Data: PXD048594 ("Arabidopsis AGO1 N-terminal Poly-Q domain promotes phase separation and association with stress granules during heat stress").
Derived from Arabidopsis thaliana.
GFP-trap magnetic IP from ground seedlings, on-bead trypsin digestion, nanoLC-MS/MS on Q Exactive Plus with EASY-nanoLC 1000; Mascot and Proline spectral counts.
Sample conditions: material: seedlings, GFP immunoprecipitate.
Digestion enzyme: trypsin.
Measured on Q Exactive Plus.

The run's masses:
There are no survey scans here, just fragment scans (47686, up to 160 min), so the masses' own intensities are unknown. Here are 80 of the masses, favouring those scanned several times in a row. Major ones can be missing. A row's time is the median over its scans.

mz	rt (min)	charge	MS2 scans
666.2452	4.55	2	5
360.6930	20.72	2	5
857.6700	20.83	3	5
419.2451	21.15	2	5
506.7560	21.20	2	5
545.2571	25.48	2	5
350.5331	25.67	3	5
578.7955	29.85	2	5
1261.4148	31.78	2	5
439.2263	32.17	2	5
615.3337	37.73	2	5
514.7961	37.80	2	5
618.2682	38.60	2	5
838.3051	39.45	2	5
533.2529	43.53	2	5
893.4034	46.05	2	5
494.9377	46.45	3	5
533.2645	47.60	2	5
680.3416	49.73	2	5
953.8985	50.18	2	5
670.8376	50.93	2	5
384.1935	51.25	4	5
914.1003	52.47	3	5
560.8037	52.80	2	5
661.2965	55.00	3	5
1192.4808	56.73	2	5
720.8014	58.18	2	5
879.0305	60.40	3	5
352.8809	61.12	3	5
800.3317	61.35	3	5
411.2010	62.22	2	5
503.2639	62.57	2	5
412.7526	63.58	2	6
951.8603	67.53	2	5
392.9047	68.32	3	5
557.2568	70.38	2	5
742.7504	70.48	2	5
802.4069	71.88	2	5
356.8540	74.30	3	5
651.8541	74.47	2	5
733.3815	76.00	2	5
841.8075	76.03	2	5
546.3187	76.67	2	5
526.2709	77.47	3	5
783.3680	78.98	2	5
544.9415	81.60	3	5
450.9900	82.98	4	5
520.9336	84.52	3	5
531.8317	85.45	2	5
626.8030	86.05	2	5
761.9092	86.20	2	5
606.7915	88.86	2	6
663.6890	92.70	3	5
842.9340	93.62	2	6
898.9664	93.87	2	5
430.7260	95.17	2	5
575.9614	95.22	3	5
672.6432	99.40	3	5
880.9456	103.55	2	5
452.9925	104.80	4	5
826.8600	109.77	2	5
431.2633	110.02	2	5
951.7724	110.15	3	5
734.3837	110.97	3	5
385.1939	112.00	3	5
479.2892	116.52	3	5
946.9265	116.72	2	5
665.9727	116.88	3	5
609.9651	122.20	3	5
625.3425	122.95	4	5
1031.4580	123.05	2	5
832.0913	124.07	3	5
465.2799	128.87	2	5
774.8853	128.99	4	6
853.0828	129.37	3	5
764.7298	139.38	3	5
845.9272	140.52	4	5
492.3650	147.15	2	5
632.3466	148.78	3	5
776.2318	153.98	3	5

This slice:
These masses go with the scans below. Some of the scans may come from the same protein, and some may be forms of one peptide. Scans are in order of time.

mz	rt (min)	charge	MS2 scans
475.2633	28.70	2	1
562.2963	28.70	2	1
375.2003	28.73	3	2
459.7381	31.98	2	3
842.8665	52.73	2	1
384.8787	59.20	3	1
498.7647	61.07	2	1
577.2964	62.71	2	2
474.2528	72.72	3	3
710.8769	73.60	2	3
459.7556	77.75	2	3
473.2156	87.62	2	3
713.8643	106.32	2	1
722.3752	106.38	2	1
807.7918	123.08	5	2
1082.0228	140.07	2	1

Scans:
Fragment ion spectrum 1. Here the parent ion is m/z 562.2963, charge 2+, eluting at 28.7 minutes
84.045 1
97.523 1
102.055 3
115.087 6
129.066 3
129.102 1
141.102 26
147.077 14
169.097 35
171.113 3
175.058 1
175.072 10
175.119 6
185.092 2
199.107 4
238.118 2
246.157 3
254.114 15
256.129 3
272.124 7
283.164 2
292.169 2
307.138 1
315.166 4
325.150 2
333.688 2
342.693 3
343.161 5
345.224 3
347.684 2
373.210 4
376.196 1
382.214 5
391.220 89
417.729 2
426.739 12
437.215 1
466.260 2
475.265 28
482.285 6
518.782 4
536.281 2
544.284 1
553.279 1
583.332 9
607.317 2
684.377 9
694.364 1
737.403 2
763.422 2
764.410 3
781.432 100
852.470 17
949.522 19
Assignment: SSPAPTTHVAR
Match confidence: very high
Labelled peaks: 141.102 is internal PA-CO | 147.077 is a(2) | 169.097 is internal PA | 171.113 is internal VA | 175.072 is b(2) | 175.119 is y(1) | 185.092 is internal SP | 199.107 is internal PT | 238.118 is internal SPA-H2O | 246.157 is y(2) | 254.114 is b(3)-H2O | 256.129 is internal SPA | 272.124 is b(3) | 283.164 is y(5)-H2O++ | 292.169 is y(5)++ | 315.166 is a(4) | 325.150 is b(4)-H2O | 333.688 is y(6)-H2O++ | 342.693 is y(6)++ | 343.161 is b(4) | 345.224 is y(3) | 382.214 is y(7)-H2O++ | 391.220 is y(7)++ | 417.729 is y(8)-H2O++ | 426.739 is y(8)++ | 437.215 is internal PTTH | 466.260 is y(9)-H2O++ | 475.265 is y(9)++ | 482.285 is y(4) | 518.782 is y(10)++ | 536.281 is internal PTTHV | 583.332 is y(5) | 607.317 is internal PTTHVA | 684.377 is y(6) | 763.422 is y(7)-H2O | 764.410 is y(7)-NH3 | 781.432 is y(7) | 852.470 is y(8) | 949.522 is y(9)

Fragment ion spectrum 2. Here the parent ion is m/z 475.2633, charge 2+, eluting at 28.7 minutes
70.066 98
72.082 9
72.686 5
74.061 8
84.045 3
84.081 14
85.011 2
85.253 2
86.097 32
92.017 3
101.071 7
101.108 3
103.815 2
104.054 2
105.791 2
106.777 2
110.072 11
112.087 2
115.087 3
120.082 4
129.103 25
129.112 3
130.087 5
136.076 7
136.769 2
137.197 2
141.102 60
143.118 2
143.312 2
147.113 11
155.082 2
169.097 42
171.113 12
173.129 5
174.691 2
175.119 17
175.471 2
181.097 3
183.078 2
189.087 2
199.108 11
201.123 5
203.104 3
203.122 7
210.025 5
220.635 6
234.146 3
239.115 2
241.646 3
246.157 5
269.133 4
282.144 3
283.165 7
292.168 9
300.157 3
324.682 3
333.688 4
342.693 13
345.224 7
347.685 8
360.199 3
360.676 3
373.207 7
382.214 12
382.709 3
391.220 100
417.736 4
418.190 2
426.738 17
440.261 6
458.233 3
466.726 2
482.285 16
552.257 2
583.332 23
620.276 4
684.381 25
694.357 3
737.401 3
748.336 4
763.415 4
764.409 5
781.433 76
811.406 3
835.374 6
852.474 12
Relative to scan 1, this peptide measures about 174.07 Da lighter. The peaks in common include that scan's y(5), y(5)++, y(6), y(6)++, y(7), y(7)++, y(8) and y(8)++. Moved by the same mass: scan 1's b(4) to 169.097 (b(2) here).
Assignment: PAPTTHVAR
Match confidence: very high
Labelled peaks: 70.066 is Imm-P | 72.082 is Imm-V | 74.061 is Imm-T | 110.072 is Imm-H | 112.087 is Imm-R-NH3 | 141.102 is a(2) | 143.118 is internal VA-CO | 169.097 is b(2) | 171.113 is internal VA | 175.119 is y(1) | 181.097 is internal PT-H2O | 199.108 is internal PT | 203.104 is internal TT | 239.115 is internal TH | 241.646 is y(4)++ | 246.157 is y(2) | 282.144 is internal PTT-H2O | 283.165 is y(5)-H2O++ | 292.168 is y(5)++ | 300.157 is internal PTT | 333.688 is y(6)-H2O++ | 342.693 is y(6)++ | 345.224 is y(3) | 382.214 is y(7)-H2O++ | 382.709 is y(7)-NH3++ | 391.220 is y(7)++ | 417.736 is y(8)-H2O++ | 426.738 is y(8)++ | 482.285 is y(4) | 583.332 is y(5) | 684.381 is y(6) | 763.415 is y(7)-H2O | 764.409 is y(7)-NH3 | 781.433 is y(7) | 852.474 is y(8)

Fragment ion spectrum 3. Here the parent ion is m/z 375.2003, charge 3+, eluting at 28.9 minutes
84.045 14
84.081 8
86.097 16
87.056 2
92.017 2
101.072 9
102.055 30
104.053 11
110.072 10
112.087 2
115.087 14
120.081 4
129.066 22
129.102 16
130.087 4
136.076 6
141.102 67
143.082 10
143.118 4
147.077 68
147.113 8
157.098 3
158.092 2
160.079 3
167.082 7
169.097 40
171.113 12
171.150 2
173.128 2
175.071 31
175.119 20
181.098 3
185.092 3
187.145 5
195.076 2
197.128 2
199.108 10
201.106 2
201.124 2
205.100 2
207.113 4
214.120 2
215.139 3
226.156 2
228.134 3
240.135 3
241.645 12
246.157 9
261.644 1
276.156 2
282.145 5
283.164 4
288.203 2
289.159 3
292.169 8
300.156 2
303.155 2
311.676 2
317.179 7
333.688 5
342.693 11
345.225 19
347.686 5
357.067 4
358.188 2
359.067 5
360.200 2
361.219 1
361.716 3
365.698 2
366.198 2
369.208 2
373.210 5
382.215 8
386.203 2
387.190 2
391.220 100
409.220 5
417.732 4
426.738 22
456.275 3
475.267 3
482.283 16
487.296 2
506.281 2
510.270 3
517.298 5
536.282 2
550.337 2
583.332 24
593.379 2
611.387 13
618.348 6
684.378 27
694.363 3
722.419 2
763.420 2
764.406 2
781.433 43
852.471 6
Same neutral mass as scan 1, at another charge and at about the same time. The peaks in common include that scan's y(5)++, y(6), y(6)++, y(7), y(7)++, y(8), y(8)++ and y(9)++.
Assignment: SSPAPTTHVAR
Match confidence: very high
Labelled peaks: 110.072 is Imm-H | 112.087 is Imm-R-NH3 | 141.102 is internal PA-CO | 143.118 is internal VA-CO | 147.077 is a(2) | 157.098 is internal SP-CO | 158.092 is y(1)-NH3 | 167.082 is internal SP-H2O | 169.097 is internal PA | 171.113 is internal VA | 175.071 is b(2) | 175.119 is y(1) | 181.098 is internal PT-H2O | 185.092 is internal SP | 199.108 is internal PT | 241.645 is y(4)++ | 246.157 is y(2) | 282.145 is internal PTT-H2O | 283.164 is y(5)-H2O++ | 292.169 is y(5)++ | 300.156 is internal PTT | 317.179 is y(9)+++ | 333.688 is y(6)-H2O++ | 342.693 is y(6)++ | 345.225 is y(3) | 382.215 is y(7)-H2O++ | 391.220 is y(7)++ | 409.220 is internal THVA | 417.732 is y(8)-H2O++ | 426.738 is y(8)++ | 475.267 is y(9)++ | 482.283 is y(4) | 510.270 is y(10)-NH3++ | 536.282 is internal PTTHV | 583.332 is y(5) | 684.378 is y(6) | 763.420 is y(7)-H2O | 764.406 is y(7)-NH3 | 781.433 is y(7) | 852.471 is y(8)

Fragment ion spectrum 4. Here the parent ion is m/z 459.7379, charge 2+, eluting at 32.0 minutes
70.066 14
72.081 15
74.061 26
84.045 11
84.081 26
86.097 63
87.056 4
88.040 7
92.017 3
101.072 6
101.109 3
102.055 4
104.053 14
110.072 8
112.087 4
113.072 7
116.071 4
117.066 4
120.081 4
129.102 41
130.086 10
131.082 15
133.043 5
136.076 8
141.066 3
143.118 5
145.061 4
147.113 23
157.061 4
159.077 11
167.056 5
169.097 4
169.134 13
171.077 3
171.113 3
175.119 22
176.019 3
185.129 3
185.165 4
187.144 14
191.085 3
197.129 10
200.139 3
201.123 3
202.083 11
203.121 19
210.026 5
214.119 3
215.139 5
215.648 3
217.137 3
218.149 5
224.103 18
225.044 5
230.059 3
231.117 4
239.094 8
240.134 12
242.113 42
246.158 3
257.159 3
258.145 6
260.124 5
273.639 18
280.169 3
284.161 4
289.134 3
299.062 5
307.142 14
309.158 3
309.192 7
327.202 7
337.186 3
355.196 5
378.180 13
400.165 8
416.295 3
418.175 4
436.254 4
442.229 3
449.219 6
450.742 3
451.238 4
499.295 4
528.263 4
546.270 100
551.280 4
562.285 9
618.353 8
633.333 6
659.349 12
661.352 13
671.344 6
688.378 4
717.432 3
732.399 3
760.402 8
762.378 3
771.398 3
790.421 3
Assignment: ASTLPAAC(cam)K
Match confidence: very high
Labelled peaks: 70.066 is Imm-P | 74.061 is Imm-T | 84.081 is Imm-K-NH3 | 86.097 is Imm-L/I | 101.109 is Imm-K | 129.102 is y(1)-H2O | 130.086 is y(1)-NH3 | 131.082 is a(2) | 133.043 is Imm-C(cam) | 141.066 is b(2)-H2O | 147.113 is y(1) | 159.077 is b(2) | 240.134 is internal PAA | 242.113 is b(3)-H2O | 260.124 is b(3) | 273.639 is y(5)++ | 289.134 is y(2)-H2O | 307.142 is y(2) | 355.196 is b(4)-H2O | 378.180 is y(3) | 400.165 is internal PAAC(cam) | 449.219 is y(4) | 546.270 is y(5) | 659.349 is y(6) | 760.402 is y(7)

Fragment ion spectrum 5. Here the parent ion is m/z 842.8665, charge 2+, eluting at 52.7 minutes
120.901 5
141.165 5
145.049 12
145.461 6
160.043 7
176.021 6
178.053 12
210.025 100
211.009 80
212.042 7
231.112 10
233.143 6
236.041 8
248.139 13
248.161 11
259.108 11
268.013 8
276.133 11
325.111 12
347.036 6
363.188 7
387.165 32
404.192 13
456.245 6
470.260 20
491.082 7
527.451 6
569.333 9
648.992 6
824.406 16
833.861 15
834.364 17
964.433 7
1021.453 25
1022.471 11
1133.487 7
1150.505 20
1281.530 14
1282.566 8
Assignment: QFQMEGGNNNTTDTK
Match confidence: very high
Labelled peaks: 248.139 is a(2) | 248.161 is y(2) | 259.108 is b(2)-NH3 | 276.133 is b(2) | 363.188 is y(3) | 387.165 is b(3)-NH3 | 404.192 is b(3) | 833.861 is precursor-H2O++ | 834.364 is precursor-NH3++ | 964.433 is y(9) | 1021.453 is y(10) | 1150.505 is y(11) | 1281.530 is y(12)

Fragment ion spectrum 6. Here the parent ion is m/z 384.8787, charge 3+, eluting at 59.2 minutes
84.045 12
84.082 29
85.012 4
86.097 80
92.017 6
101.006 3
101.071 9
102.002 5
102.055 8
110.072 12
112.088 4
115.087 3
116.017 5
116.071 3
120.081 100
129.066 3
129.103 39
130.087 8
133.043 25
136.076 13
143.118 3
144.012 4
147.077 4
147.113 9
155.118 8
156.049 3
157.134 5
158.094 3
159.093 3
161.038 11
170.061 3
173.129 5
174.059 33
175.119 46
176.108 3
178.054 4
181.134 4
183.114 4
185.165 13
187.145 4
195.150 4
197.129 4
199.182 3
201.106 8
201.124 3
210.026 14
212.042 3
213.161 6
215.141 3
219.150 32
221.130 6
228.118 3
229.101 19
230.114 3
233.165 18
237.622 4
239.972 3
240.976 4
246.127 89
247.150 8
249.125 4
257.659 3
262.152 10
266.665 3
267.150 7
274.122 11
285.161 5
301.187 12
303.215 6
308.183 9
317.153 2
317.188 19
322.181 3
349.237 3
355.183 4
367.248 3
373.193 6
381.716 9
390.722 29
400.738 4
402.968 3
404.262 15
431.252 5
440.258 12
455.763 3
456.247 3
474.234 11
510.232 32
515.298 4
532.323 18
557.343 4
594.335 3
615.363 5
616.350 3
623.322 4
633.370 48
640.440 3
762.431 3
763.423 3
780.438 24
Assignment: C(cam)IVFTQTKR
Match confidence: very high
Labelled peaks: 84.045 is Imm-Q-NH3 | 84.082 is Imm-K-NH3 | 86.097 is Imm-L/I | 101.071 is Imm-Q | 112.088 is Imm-R-NH3 | 120.081 is Imm-F | 133.043 is a(1) | 158.094 is y(1)-NH3 | 175.119 is y(1) | 185.165 is internal IV-CO | 213.161 is internal IV | 221.130 is internal FT-CO | 230.114 is internal TQ | 246.127 is a(2) | 249.125 is internal FT | 257.659 is y(4)-H2O++ | 266.665 is y(4)++ | 274.122 is b(2) | 303.215 is y(2) | 308.183 is y(5)-H2O++ | 317.188 is y(5)++ | 355.183 is b(3)-H2O | 373.193 is b(3) | 381.716 is y(6)-H2O++ | 390.722 is y(6)++ | 404.262 is y(3) | 431.252 is y(7)-H2O++ | 440.258 is y(7)++ | 515.298 is y(4)-NH3 | 532.323 is y(4) | 615.363 is y(5)-H2O | 633.370 is y(5) | 762.431 is y(6)-H2O | 780.438 is y(6)

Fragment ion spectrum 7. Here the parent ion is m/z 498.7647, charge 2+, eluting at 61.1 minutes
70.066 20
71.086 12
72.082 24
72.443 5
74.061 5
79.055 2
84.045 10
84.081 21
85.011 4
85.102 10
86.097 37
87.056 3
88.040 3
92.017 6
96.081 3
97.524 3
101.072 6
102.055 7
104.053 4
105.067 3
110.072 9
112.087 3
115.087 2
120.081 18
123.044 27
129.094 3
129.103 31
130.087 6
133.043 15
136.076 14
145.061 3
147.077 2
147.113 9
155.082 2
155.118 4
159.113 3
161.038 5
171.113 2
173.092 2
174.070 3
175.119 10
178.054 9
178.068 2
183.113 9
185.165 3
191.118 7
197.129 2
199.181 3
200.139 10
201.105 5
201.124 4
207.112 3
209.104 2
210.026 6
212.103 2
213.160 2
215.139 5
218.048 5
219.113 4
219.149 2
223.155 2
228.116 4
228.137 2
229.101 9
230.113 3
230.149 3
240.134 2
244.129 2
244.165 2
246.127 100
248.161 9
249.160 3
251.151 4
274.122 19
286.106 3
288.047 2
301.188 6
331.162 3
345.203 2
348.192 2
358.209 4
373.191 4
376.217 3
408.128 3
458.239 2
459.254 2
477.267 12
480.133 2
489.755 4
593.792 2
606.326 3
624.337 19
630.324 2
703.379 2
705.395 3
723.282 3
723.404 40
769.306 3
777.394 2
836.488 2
Compared with scan 6, this peptide measures about 156.10 Da lighter. Recurring here: that scan's b(2) and b(3). Shifted by that mass: scan 6's y(2) to 147.113 (y(1) here), y(3) to 248.161 (y(2) here), y(4) to 376.217 (y(3) here), y(5) to 477.267 (y(4) here), y(6) to 624.337 (y(5) here).
Assignment: C(cam)IVFTQTK
Match confidence: very high
Labelled peaks: 72.082 is Imm-V | 74.061 is Imm-T | 84.045 is Imm-Q-NH3 | 84.081 is Imm-K-NH3 | 86.097 is Imm-L/I | 101.072 is Imm-Q | 120.081 is Imm-F | 129.103 is y(1)-H2O | 130.087 is y(1)-NH3 | 133.043 is a(1) | 147.113 is y(1) | 185.165 is internal IV-CO | 212.103 is internal TQ-H2O | 213.160 is internal IV | 230.113 is internal TQ | 230.149 is y(2)-H2O | 246.127 is a(2) | 248.161 is y(2) | 274.122 is b(2) | 331.162 is internal TQT | 348.192 is internal VFT | 358.209 is y(3)-H2O | 373.191 is b(3) | 376.217 is y(3) | 459.254 is y(4)-H2O | 477.267 is y(4) | 489.755 is precursor-H2O++ | 606.326 is y(5)-H2O | 624.337 is y(5) | 705.395 is y(6)-H2O | 723.404 is y(6) | 836.488 is y(7)

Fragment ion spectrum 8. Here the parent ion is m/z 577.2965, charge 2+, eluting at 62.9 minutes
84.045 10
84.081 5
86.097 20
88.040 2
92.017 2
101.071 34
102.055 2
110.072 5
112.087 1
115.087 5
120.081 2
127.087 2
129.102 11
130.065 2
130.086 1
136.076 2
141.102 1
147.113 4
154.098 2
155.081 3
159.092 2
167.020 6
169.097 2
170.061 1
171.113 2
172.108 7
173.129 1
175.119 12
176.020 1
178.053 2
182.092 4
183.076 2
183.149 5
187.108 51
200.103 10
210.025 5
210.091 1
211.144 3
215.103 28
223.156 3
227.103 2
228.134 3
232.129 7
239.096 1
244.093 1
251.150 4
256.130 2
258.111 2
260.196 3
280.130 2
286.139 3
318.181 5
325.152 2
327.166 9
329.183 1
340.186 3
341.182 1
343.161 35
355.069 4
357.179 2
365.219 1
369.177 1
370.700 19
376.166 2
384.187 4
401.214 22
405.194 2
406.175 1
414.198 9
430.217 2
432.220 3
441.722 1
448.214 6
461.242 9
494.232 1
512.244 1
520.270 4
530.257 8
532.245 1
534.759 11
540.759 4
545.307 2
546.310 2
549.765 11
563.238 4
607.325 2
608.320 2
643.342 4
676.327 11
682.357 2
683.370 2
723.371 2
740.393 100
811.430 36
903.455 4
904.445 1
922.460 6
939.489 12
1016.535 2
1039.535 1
Assignment: DVQAPIEPER
Match confidence: very high
Labelled peaks: 84.045 is Imm-E-H2O | 86.097 is Imm-L/I | 88.040 is a(1) | 101.071 is Imm-Q | 102.055 is Imm-E | 112.087 is Imm-R-NH3 | 141.102 is internal AP-CO | 169.097 is internal AP | 172.108 is internal QA-CO | 175.119 is y(1) | 183.149 is internal PI-CO | 187.108 is a(2) | 200.103 is internal QA | 211.144 is internal PI | 215.103 is b(2) | 227.103 is internal EP | 228.134 is internal VQ | 325.152 is b(3)-H2O | 340.186 is internal PIE | 343.161 is b(3) | 370.700 is y(6)++ | 384.187 is y(3)-NH3 | 401.214 is y(3) | 414.198 is b(4) | 461.242 is y(8)-H2O++ | 512.244 is y(4)-H2O | 530.257 is y(4) | 643.342 is y(5) | 723.371 is y(6)-NH3 | 740.393 is y(6) | 811.430 is y(7) | 922.460 is y(8)-NH3 | 939.489 is y(8)
Further peaks fit a co-eluting peptide: IGDALHIGGGNK (2+, m/z 576.31): 147.113 is y(1) | 171.113 is b(2) | 286.139 is b(3) | 357.179 is b(4) | 432.220 is y(5) | 545.307 is y(6)

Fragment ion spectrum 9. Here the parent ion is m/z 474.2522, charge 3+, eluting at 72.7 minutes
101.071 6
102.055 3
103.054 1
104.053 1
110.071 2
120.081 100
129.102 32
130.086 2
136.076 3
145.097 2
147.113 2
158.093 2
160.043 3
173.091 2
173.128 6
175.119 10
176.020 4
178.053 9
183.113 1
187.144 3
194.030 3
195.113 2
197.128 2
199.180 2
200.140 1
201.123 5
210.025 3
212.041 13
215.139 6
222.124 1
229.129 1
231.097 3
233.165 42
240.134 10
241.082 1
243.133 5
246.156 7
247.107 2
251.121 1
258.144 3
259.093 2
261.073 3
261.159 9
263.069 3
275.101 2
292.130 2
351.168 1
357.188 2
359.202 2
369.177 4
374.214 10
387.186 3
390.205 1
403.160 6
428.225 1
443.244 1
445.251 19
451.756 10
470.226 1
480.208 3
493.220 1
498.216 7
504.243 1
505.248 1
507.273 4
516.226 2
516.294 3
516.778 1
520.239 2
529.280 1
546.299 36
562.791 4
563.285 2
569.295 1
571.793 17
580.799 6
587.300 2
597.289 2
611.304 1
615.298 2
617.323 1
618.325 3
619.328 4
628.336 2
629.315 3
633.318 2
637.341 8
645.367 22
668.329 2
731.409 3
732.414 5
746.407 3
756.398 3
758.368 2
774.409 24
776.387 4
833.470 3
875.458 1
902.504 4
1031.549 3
Assignment: FLEEKEVTAQAR
Match confidence: very high
Labelled peaks: 101.071 is Imm-Q | 102.055 is Imm-E | 120.081 is Imm-F | 145.097 is internal TA-CO | 158.093 is y(1)-NH3 | 173.091 is internal TA | 173.128 is internal VT-CO | 175.119 is y(1) | 183.113 is internal VT-H2O | 201.123 is internal VT | 215.139 is internal LE-CO | 229.129 is y(2)-NH3 | 231.097 is internal EE-CO | 233.165 is a(2) | 240.134 is internal EK-H2O | 241.082 is internal EE-H2O | 243.133 is internal LE | 246.156 is y(2) | 258.144 is internal EK | 259.093 is internal EE | 261.159 is b(2) | 357.188 is y(3)-NH3 | 369.177 is internal EEK-H2O | 374.214 is y(3) | 387.186 is internal EEK | 390.205 is b(3) | 428.225 is y(4)-NH3 | 443.244 is y(8)-NH3++ | 445.251 is y(4) | 451.756 is y(8)++ | 507.273 is y(9)-H2O++ | 516.226 is internal EEKE | 546.299 is y(5) | 571.793 is y(10)-H2O++ | 580.799 is y(10)++ | 628.336 is y(6)-NH3 | 637.341 is y(11)++ | 645.367 is y(6) | 756.398 is y(7)-H2O | 758.368 is b(6)-H2O | 774.409 is y(7) | 776.387 is b(6) | 875.458 is b(7) | 902.504 is y(8) | 1031.549 is y(9)

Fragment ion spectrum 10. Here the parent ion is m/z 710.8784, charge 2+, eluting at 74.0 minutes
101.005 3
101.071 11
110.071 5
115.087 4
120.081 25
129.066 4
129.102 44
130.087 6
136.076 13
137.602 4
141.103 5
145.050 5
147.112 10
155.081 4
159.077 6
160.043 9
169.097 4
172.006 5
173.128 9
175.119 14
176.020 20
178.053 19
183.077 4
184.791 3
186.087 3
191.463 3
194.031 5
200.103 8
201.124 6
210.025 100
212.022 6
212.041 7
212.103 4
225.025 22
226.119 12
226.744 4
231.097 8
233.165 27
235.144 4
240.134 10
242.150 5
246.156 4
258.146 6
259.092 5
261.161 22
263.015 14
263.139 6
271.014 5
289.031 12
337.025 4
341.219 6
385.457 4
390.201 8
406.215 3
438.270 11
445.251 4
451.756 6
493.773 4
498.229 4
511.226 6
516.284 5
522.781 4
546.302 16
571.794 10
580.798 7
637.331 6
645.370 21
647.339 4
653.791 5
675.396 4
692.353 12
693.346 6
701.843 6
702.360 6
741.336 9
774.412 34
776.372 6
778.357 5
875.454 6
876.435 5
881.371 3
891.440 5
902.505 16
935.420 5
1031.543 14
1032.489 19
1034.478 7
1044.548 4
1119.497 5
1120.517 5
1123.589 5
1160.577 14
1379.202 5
The same neutral mass as scan 9, at another charge. Shared peaks include that scan's y(5), y(6), y(7), y(8), y(8)++, y(9), y(10)++ and y(11)++.
Assignment: FLEEKEVTAQAR
Match confidence: very high
Labelled peaks: 101.071 is Imm-Q | 120.081 is Imm-F | 175.119 is y(1) | 233.165 is a(2) | 246.156 is y(2) | 261.161 is b(2) | 390.201 is b(3) | 445.251 is y(4) | 451.756 is y(8)++ | 516.284 is y(9)++ | 546.302 is y(5) | 571.794 is y(10)-H2O++ | 580.798 is y(10)++ | 637.331 is y(11)++ | 645.370 is y(6) | 647.339 is b(5) | 702.360 is precursor-NH3++ | 774.412 is y(7) | 776.372 is b(6) | 875.454 is b(7) | 902.505 is y(8) | 1031.543 is y(9) | 1160.577 is y(10)

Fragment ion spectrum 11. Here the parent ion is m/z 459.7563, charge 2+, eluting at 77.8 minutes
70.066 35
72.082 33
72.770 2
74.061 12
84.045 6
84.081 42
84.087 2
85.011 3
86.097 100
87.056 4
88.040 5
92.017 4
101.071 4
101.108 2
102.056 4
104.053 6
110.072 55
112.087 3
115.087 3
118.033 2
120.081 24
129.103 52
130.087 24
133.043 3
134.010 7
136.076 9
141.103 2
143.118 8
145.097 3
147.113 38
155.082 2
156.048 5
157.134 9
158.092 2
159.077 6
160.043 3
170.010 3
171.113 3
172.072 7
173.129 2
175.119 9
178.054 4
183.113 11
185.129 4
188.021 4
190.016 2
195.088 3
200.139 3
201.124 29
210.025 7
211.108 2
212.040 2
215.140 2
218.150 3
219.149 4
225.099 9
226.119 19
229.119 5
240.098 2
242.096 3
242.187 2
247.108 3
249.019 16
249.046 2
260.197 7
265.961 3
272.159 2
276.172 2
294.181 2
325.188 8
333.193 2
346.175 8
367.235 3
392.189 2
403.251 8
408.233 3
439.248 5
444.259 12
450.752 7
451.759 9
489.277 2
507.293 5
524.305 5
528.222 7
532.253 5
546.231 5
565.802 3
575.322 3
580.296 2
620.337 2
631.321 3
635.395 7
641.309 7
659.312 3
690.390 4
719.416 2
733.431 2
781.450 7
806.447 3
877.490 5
Assignment: HSYASILK
Match confidence: very high
Labelled peaks: 84.081 is Imm-K-NH3 | 86.097 is Imm-L/I | 101.108 is Imm-K | 110.072 is Imm-H | 129.103 is y(1)-H2O | 130.087 is y(1)-NH3 | 136.076 is Imm-Y | 147.113 is y(1) | 225.099 is b(2) | 242.187 is y(2)-H2O | 260.197 is y(2) | 272.159 is internal ASI | 450.752 is precursor-H2O++ | 528.222 is b(5)-H2O | 546.231 is b(5) | 631.321 is a(6) | 641.309 is b(6)-H2O | 659.312 is b(6) | 781.450 is y(7)

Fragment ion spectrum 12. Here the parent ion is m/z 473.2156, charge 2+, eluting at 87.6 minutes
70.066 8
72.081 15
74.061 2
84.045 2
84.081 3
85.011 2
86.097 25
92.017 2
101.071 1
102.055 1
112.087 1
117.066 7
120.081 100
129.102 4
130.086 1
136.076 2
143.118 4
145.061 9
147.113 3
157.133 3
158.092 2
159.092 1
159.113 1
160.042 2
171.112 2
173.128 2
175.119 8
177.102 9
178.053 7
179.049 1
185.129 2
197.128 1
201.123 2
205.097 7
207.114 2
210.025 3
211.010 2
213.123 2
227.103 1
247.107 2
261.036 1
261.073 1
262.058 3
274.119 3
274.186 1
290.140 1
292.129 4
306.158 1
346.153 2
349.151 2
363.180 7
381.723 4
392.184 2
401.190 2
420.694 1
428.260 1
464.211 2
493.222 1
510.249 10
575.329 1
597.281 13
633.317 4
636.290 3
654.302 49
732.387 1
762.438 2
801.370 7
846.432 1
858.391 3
Assignment: SGFGSFGMR
Match confidence: very high
Labelled peaks: 112.087 is Imm-R-NH3 | 117.066 is a(2) | 120.081 is Imm-F | 145.061 is b(2) | 158.092 is y(1)-NH3 | 175.119 is y(1) | 177.102 is internal GF-CO | 205.097 is internal GF | 274.119 is b(3)-H2O | 290.140 is y(5)-H2O++ | 292.129 is b(3) | 306.158 is y(2) | 346.153 is y(3)-NH3 | 349.151 is b(4) | 363.180 is y(3) | 392.184 is y(7)-H2O++ | 401.190 is y(7)++ | 420.694 is y(8)-H2O++ | 464.211 is precursor-H2O++ | 493.222 is y(4)-NH3 | 510.249 is y(4) | 597.281 is y(5) | 636.290 is y(6)-H2O | 654.302 is y(6) | 801.370 is y(7) | 858.391 is y(8)

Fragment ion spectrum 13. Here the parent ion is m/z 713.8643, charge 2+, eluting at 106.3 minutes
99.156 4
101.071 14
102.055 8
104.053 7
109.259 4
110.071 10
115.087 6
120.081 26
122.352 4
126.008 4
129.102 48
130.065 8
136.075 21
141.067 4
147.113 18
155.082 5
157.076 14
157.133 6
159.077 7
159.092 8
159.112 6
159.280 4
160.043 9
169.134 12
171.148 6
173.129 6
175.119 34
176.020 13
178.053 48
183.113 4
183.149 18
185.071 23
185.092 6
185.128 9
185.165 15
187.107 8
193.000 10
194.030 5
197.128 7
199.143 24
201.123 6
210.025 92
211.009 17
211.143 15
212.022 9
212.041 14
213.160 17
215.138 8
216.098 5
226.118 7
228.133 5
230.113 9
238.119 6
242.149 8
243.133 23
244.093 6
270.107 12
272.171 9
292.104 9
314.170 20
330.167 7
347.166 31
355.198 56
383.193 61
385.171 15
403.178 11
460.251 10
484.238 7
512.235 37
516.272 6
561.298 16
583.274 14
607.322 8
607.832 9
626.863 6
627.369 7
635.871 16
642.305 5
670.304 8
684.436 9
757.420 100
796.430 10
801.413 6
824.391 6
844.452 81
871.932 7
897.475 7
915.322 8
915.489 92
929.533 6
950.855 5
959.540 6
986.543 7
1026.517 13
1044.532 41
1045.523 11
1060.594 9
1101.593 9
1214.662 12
Assignment: (pyro)-QSALEASPVTIGDR
Match confidence: very high
Labelled peaks: 101.071 is Imm-Q | 102.055 is Imm-E | 175.119 is y(1) | 270.107 is b(3) | 314.170 is internal ALE | 347.166 is y(3) | 355.198 is a(4) | 383.193 is b(4) | 385.171 is internal EASP | 460.251 is y(4) | 484.238 is a(5) | 512.235 is b(5) | 561.298 is y(5) | 583.274 is b(6) | 642.305 is a(7) | 670.304 is b(7) | 757.420 is y(7) | 844.452 is y(8) | 897.475 is y(9)-H2O | 915.489 is y(9) | 1026.517 is y(10)-H2O | 1044.532 is y(10)

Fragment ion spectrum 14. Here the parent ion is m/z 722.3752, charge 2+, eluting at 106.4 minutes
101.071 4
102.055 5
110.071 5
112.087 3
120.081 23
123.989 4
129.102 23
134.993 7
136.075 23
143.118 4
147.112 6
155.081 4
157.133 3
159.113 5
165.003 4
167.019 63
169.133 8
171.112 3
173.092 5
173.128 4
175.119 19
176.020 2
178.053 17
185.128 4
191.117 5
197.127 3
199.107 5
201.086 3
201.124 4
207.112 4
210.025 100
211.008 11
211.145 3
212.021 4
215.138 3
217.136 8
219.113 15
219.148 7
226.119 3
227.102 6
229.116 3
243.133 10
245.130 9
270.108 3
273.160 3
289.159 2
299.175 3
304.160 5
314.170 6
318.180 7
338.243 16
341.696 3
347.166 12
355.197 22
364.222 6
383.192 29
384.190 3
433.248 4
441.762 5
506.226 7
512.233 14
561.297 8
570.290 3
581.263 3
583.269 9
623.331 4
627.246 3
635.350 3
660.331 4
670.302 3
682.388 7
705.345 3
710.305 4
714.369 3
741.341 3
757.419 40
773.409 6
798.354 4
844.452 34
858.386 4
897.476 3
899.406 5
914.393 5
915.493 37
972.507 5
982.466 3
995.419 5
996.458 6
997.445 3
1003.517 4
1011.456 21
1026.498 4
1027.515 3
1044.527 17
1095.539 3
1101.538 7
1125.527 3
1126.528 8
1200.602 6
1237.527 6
Compared with scan 13, this peptide measures about 17.02 Da heavier. Shared peaks include scan 13's y(1), y(3), y(5), y(7), y(8), y(9) and y(10).
Assignment: QSALEASPVTIGDR
Match confidence: very high
Labelled peaks: 101.071 is a(1) | 102.055 is Imm-E | 112.087 is Imm-R-NH3 | 175.119 is y(1) | 270.108 is b(3)-NH3 | 314.170 is internal ALE | 347.166 is y(3) | 355.197 is internal ASPV | 383.192 is b(4)-NH3 | 512.233 is b(5)-NH3 | 561.297 is y(5) | 583.269 is b(6)-NH3 | 670.302 is b(7)-NH3 | 757.419 is y(7) | 844.452 is y(8) | 897.476 is y(9)-H2O | 915.493 is y(9) | 1027.515 is y(10)-NH3 | 1044.527 is y(10)

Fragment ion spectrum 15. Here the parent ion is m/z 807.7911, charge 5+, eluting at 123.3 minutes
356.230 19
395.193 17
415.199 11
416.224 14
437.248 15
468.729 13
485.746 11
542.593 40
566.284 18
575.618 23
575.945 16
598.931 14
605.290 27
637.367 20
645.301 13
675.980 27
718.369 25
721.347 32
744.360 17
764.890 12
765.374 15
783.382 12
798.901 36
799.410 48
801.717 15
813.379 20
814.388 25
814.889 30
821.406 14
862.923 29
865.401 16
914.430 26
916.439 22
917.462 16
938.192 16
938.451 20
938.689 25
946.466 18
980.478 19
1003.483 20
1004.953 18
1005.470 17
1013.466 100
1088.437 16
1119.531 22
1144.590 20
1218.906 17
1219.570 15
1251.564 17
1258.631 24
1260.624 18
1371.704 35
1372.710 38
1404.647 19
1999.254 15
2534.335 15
Assignment: LTAPPAEPAARPEASAHENVPNSSHVDVEDDGHSIYVR
Match confidence: low
Labelled peaks: 395.193 is internal PPAE | 416.224 is y(7)++ | 437.248 is y(3) | 637.367 is y(5) | 645.301 is y(11)++ | 675.980 is y(18)+++ | 946.466 is y(8) | 1004.953 is y(18)-NH3++ | 1013.466 is y(18)++ | 1372.710 is b(14) | 1404.647 is y(12)

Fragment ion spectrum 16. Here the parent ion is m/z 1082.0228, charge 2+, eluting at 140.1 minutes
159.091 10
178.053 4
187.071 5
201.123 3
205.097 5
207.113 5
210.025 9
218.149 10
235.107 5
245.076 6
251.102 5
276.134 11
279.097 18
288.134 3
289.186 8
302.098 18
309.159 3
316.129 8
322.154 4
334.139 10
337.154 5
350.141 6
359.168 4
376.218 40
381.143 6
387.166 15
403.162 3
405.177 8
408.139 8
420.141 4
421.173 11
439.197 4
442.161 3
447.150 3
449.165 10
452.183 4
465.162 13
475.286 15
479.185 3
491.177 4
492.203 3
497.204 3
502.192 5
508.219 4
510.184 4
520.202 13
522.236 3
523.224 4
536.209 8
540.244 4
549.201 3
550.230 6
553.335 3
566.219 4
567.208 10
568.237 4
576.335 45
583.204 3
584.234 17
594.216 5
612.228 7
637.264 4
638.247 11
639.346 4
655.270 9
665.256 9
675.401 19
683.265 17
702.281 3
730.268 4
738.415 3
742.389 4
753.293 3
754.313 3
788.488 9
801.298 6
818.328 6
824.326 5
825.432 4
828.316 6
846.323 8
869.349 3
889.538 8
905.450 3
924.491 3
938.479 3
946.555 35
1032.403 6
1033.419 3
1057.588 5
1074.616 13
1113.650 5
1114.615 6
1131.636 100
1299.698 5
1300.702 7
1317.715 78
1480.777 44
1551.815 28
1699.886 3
Assignment: no peptide assigned

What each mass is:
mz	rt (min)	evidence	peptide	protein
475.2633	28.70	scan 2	PAPTTHVAR	NTF2
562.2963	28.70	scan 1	SSPAPTTHVAR	NTF2
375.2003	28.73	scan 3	SSPAPTTHVAR	NTF2
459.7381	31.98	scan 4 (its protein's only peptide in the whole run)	ASTLPAAC(cam)K	LTPG31 (rests on one peptide)
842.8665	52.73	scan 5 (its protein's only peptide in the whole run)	QFQMEGGNNNTTDTK	hypothetical protein (A0A7G2EGT9) (rests on one peptide)
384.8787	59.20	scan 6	C(cam)IVFTQTKR	RH53 (or a close relative)
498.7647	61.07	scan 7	C(cam)IVFTQTK	RH53 (or a close relative)
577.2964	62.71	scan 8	DVQAPIEPER	NTF2
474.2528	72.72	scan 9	FLEEKEVTAQAR	NTF2
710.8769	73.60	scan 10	FLEEKEVTAQAR	NTF2
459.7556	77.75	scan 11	HSYASILK	NTF2
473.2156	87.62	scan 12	SGFGSFGMR	RH53
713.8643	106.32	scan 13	(pyro)-QSALEASPVTIGDR	NTF2
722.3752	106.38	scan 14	QSALEASPVTIGDR	NTF2
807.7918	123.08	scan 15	LTAPPAEPAARPEASAHENVPNSSHVDVEDDGHSIYVR (uncertain)	NTF2, if the peptide is right
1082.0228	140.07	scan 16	unknown	-

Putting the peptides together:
- Scans 1, 2, 3, 8, 9, 10, 11, 13 and 14: 6 peptides of Nuclear transport factor 2 (NTF2, Q9FME2). These scans cover residues 131-142, 152-161, 228-235, 239-249 and 348-361 of its 460 residues. Scan 15 may belong here too.
- Scans 6, 7 and 12: 3 peptides of DEAD-box ATP-dependent RNA helicase 53, mitochondrial (RH53, Q9LUW5). These scans cover residues 352-360 and 544-552 of its 616 residues. 2 of the peptides could also come from a close relative.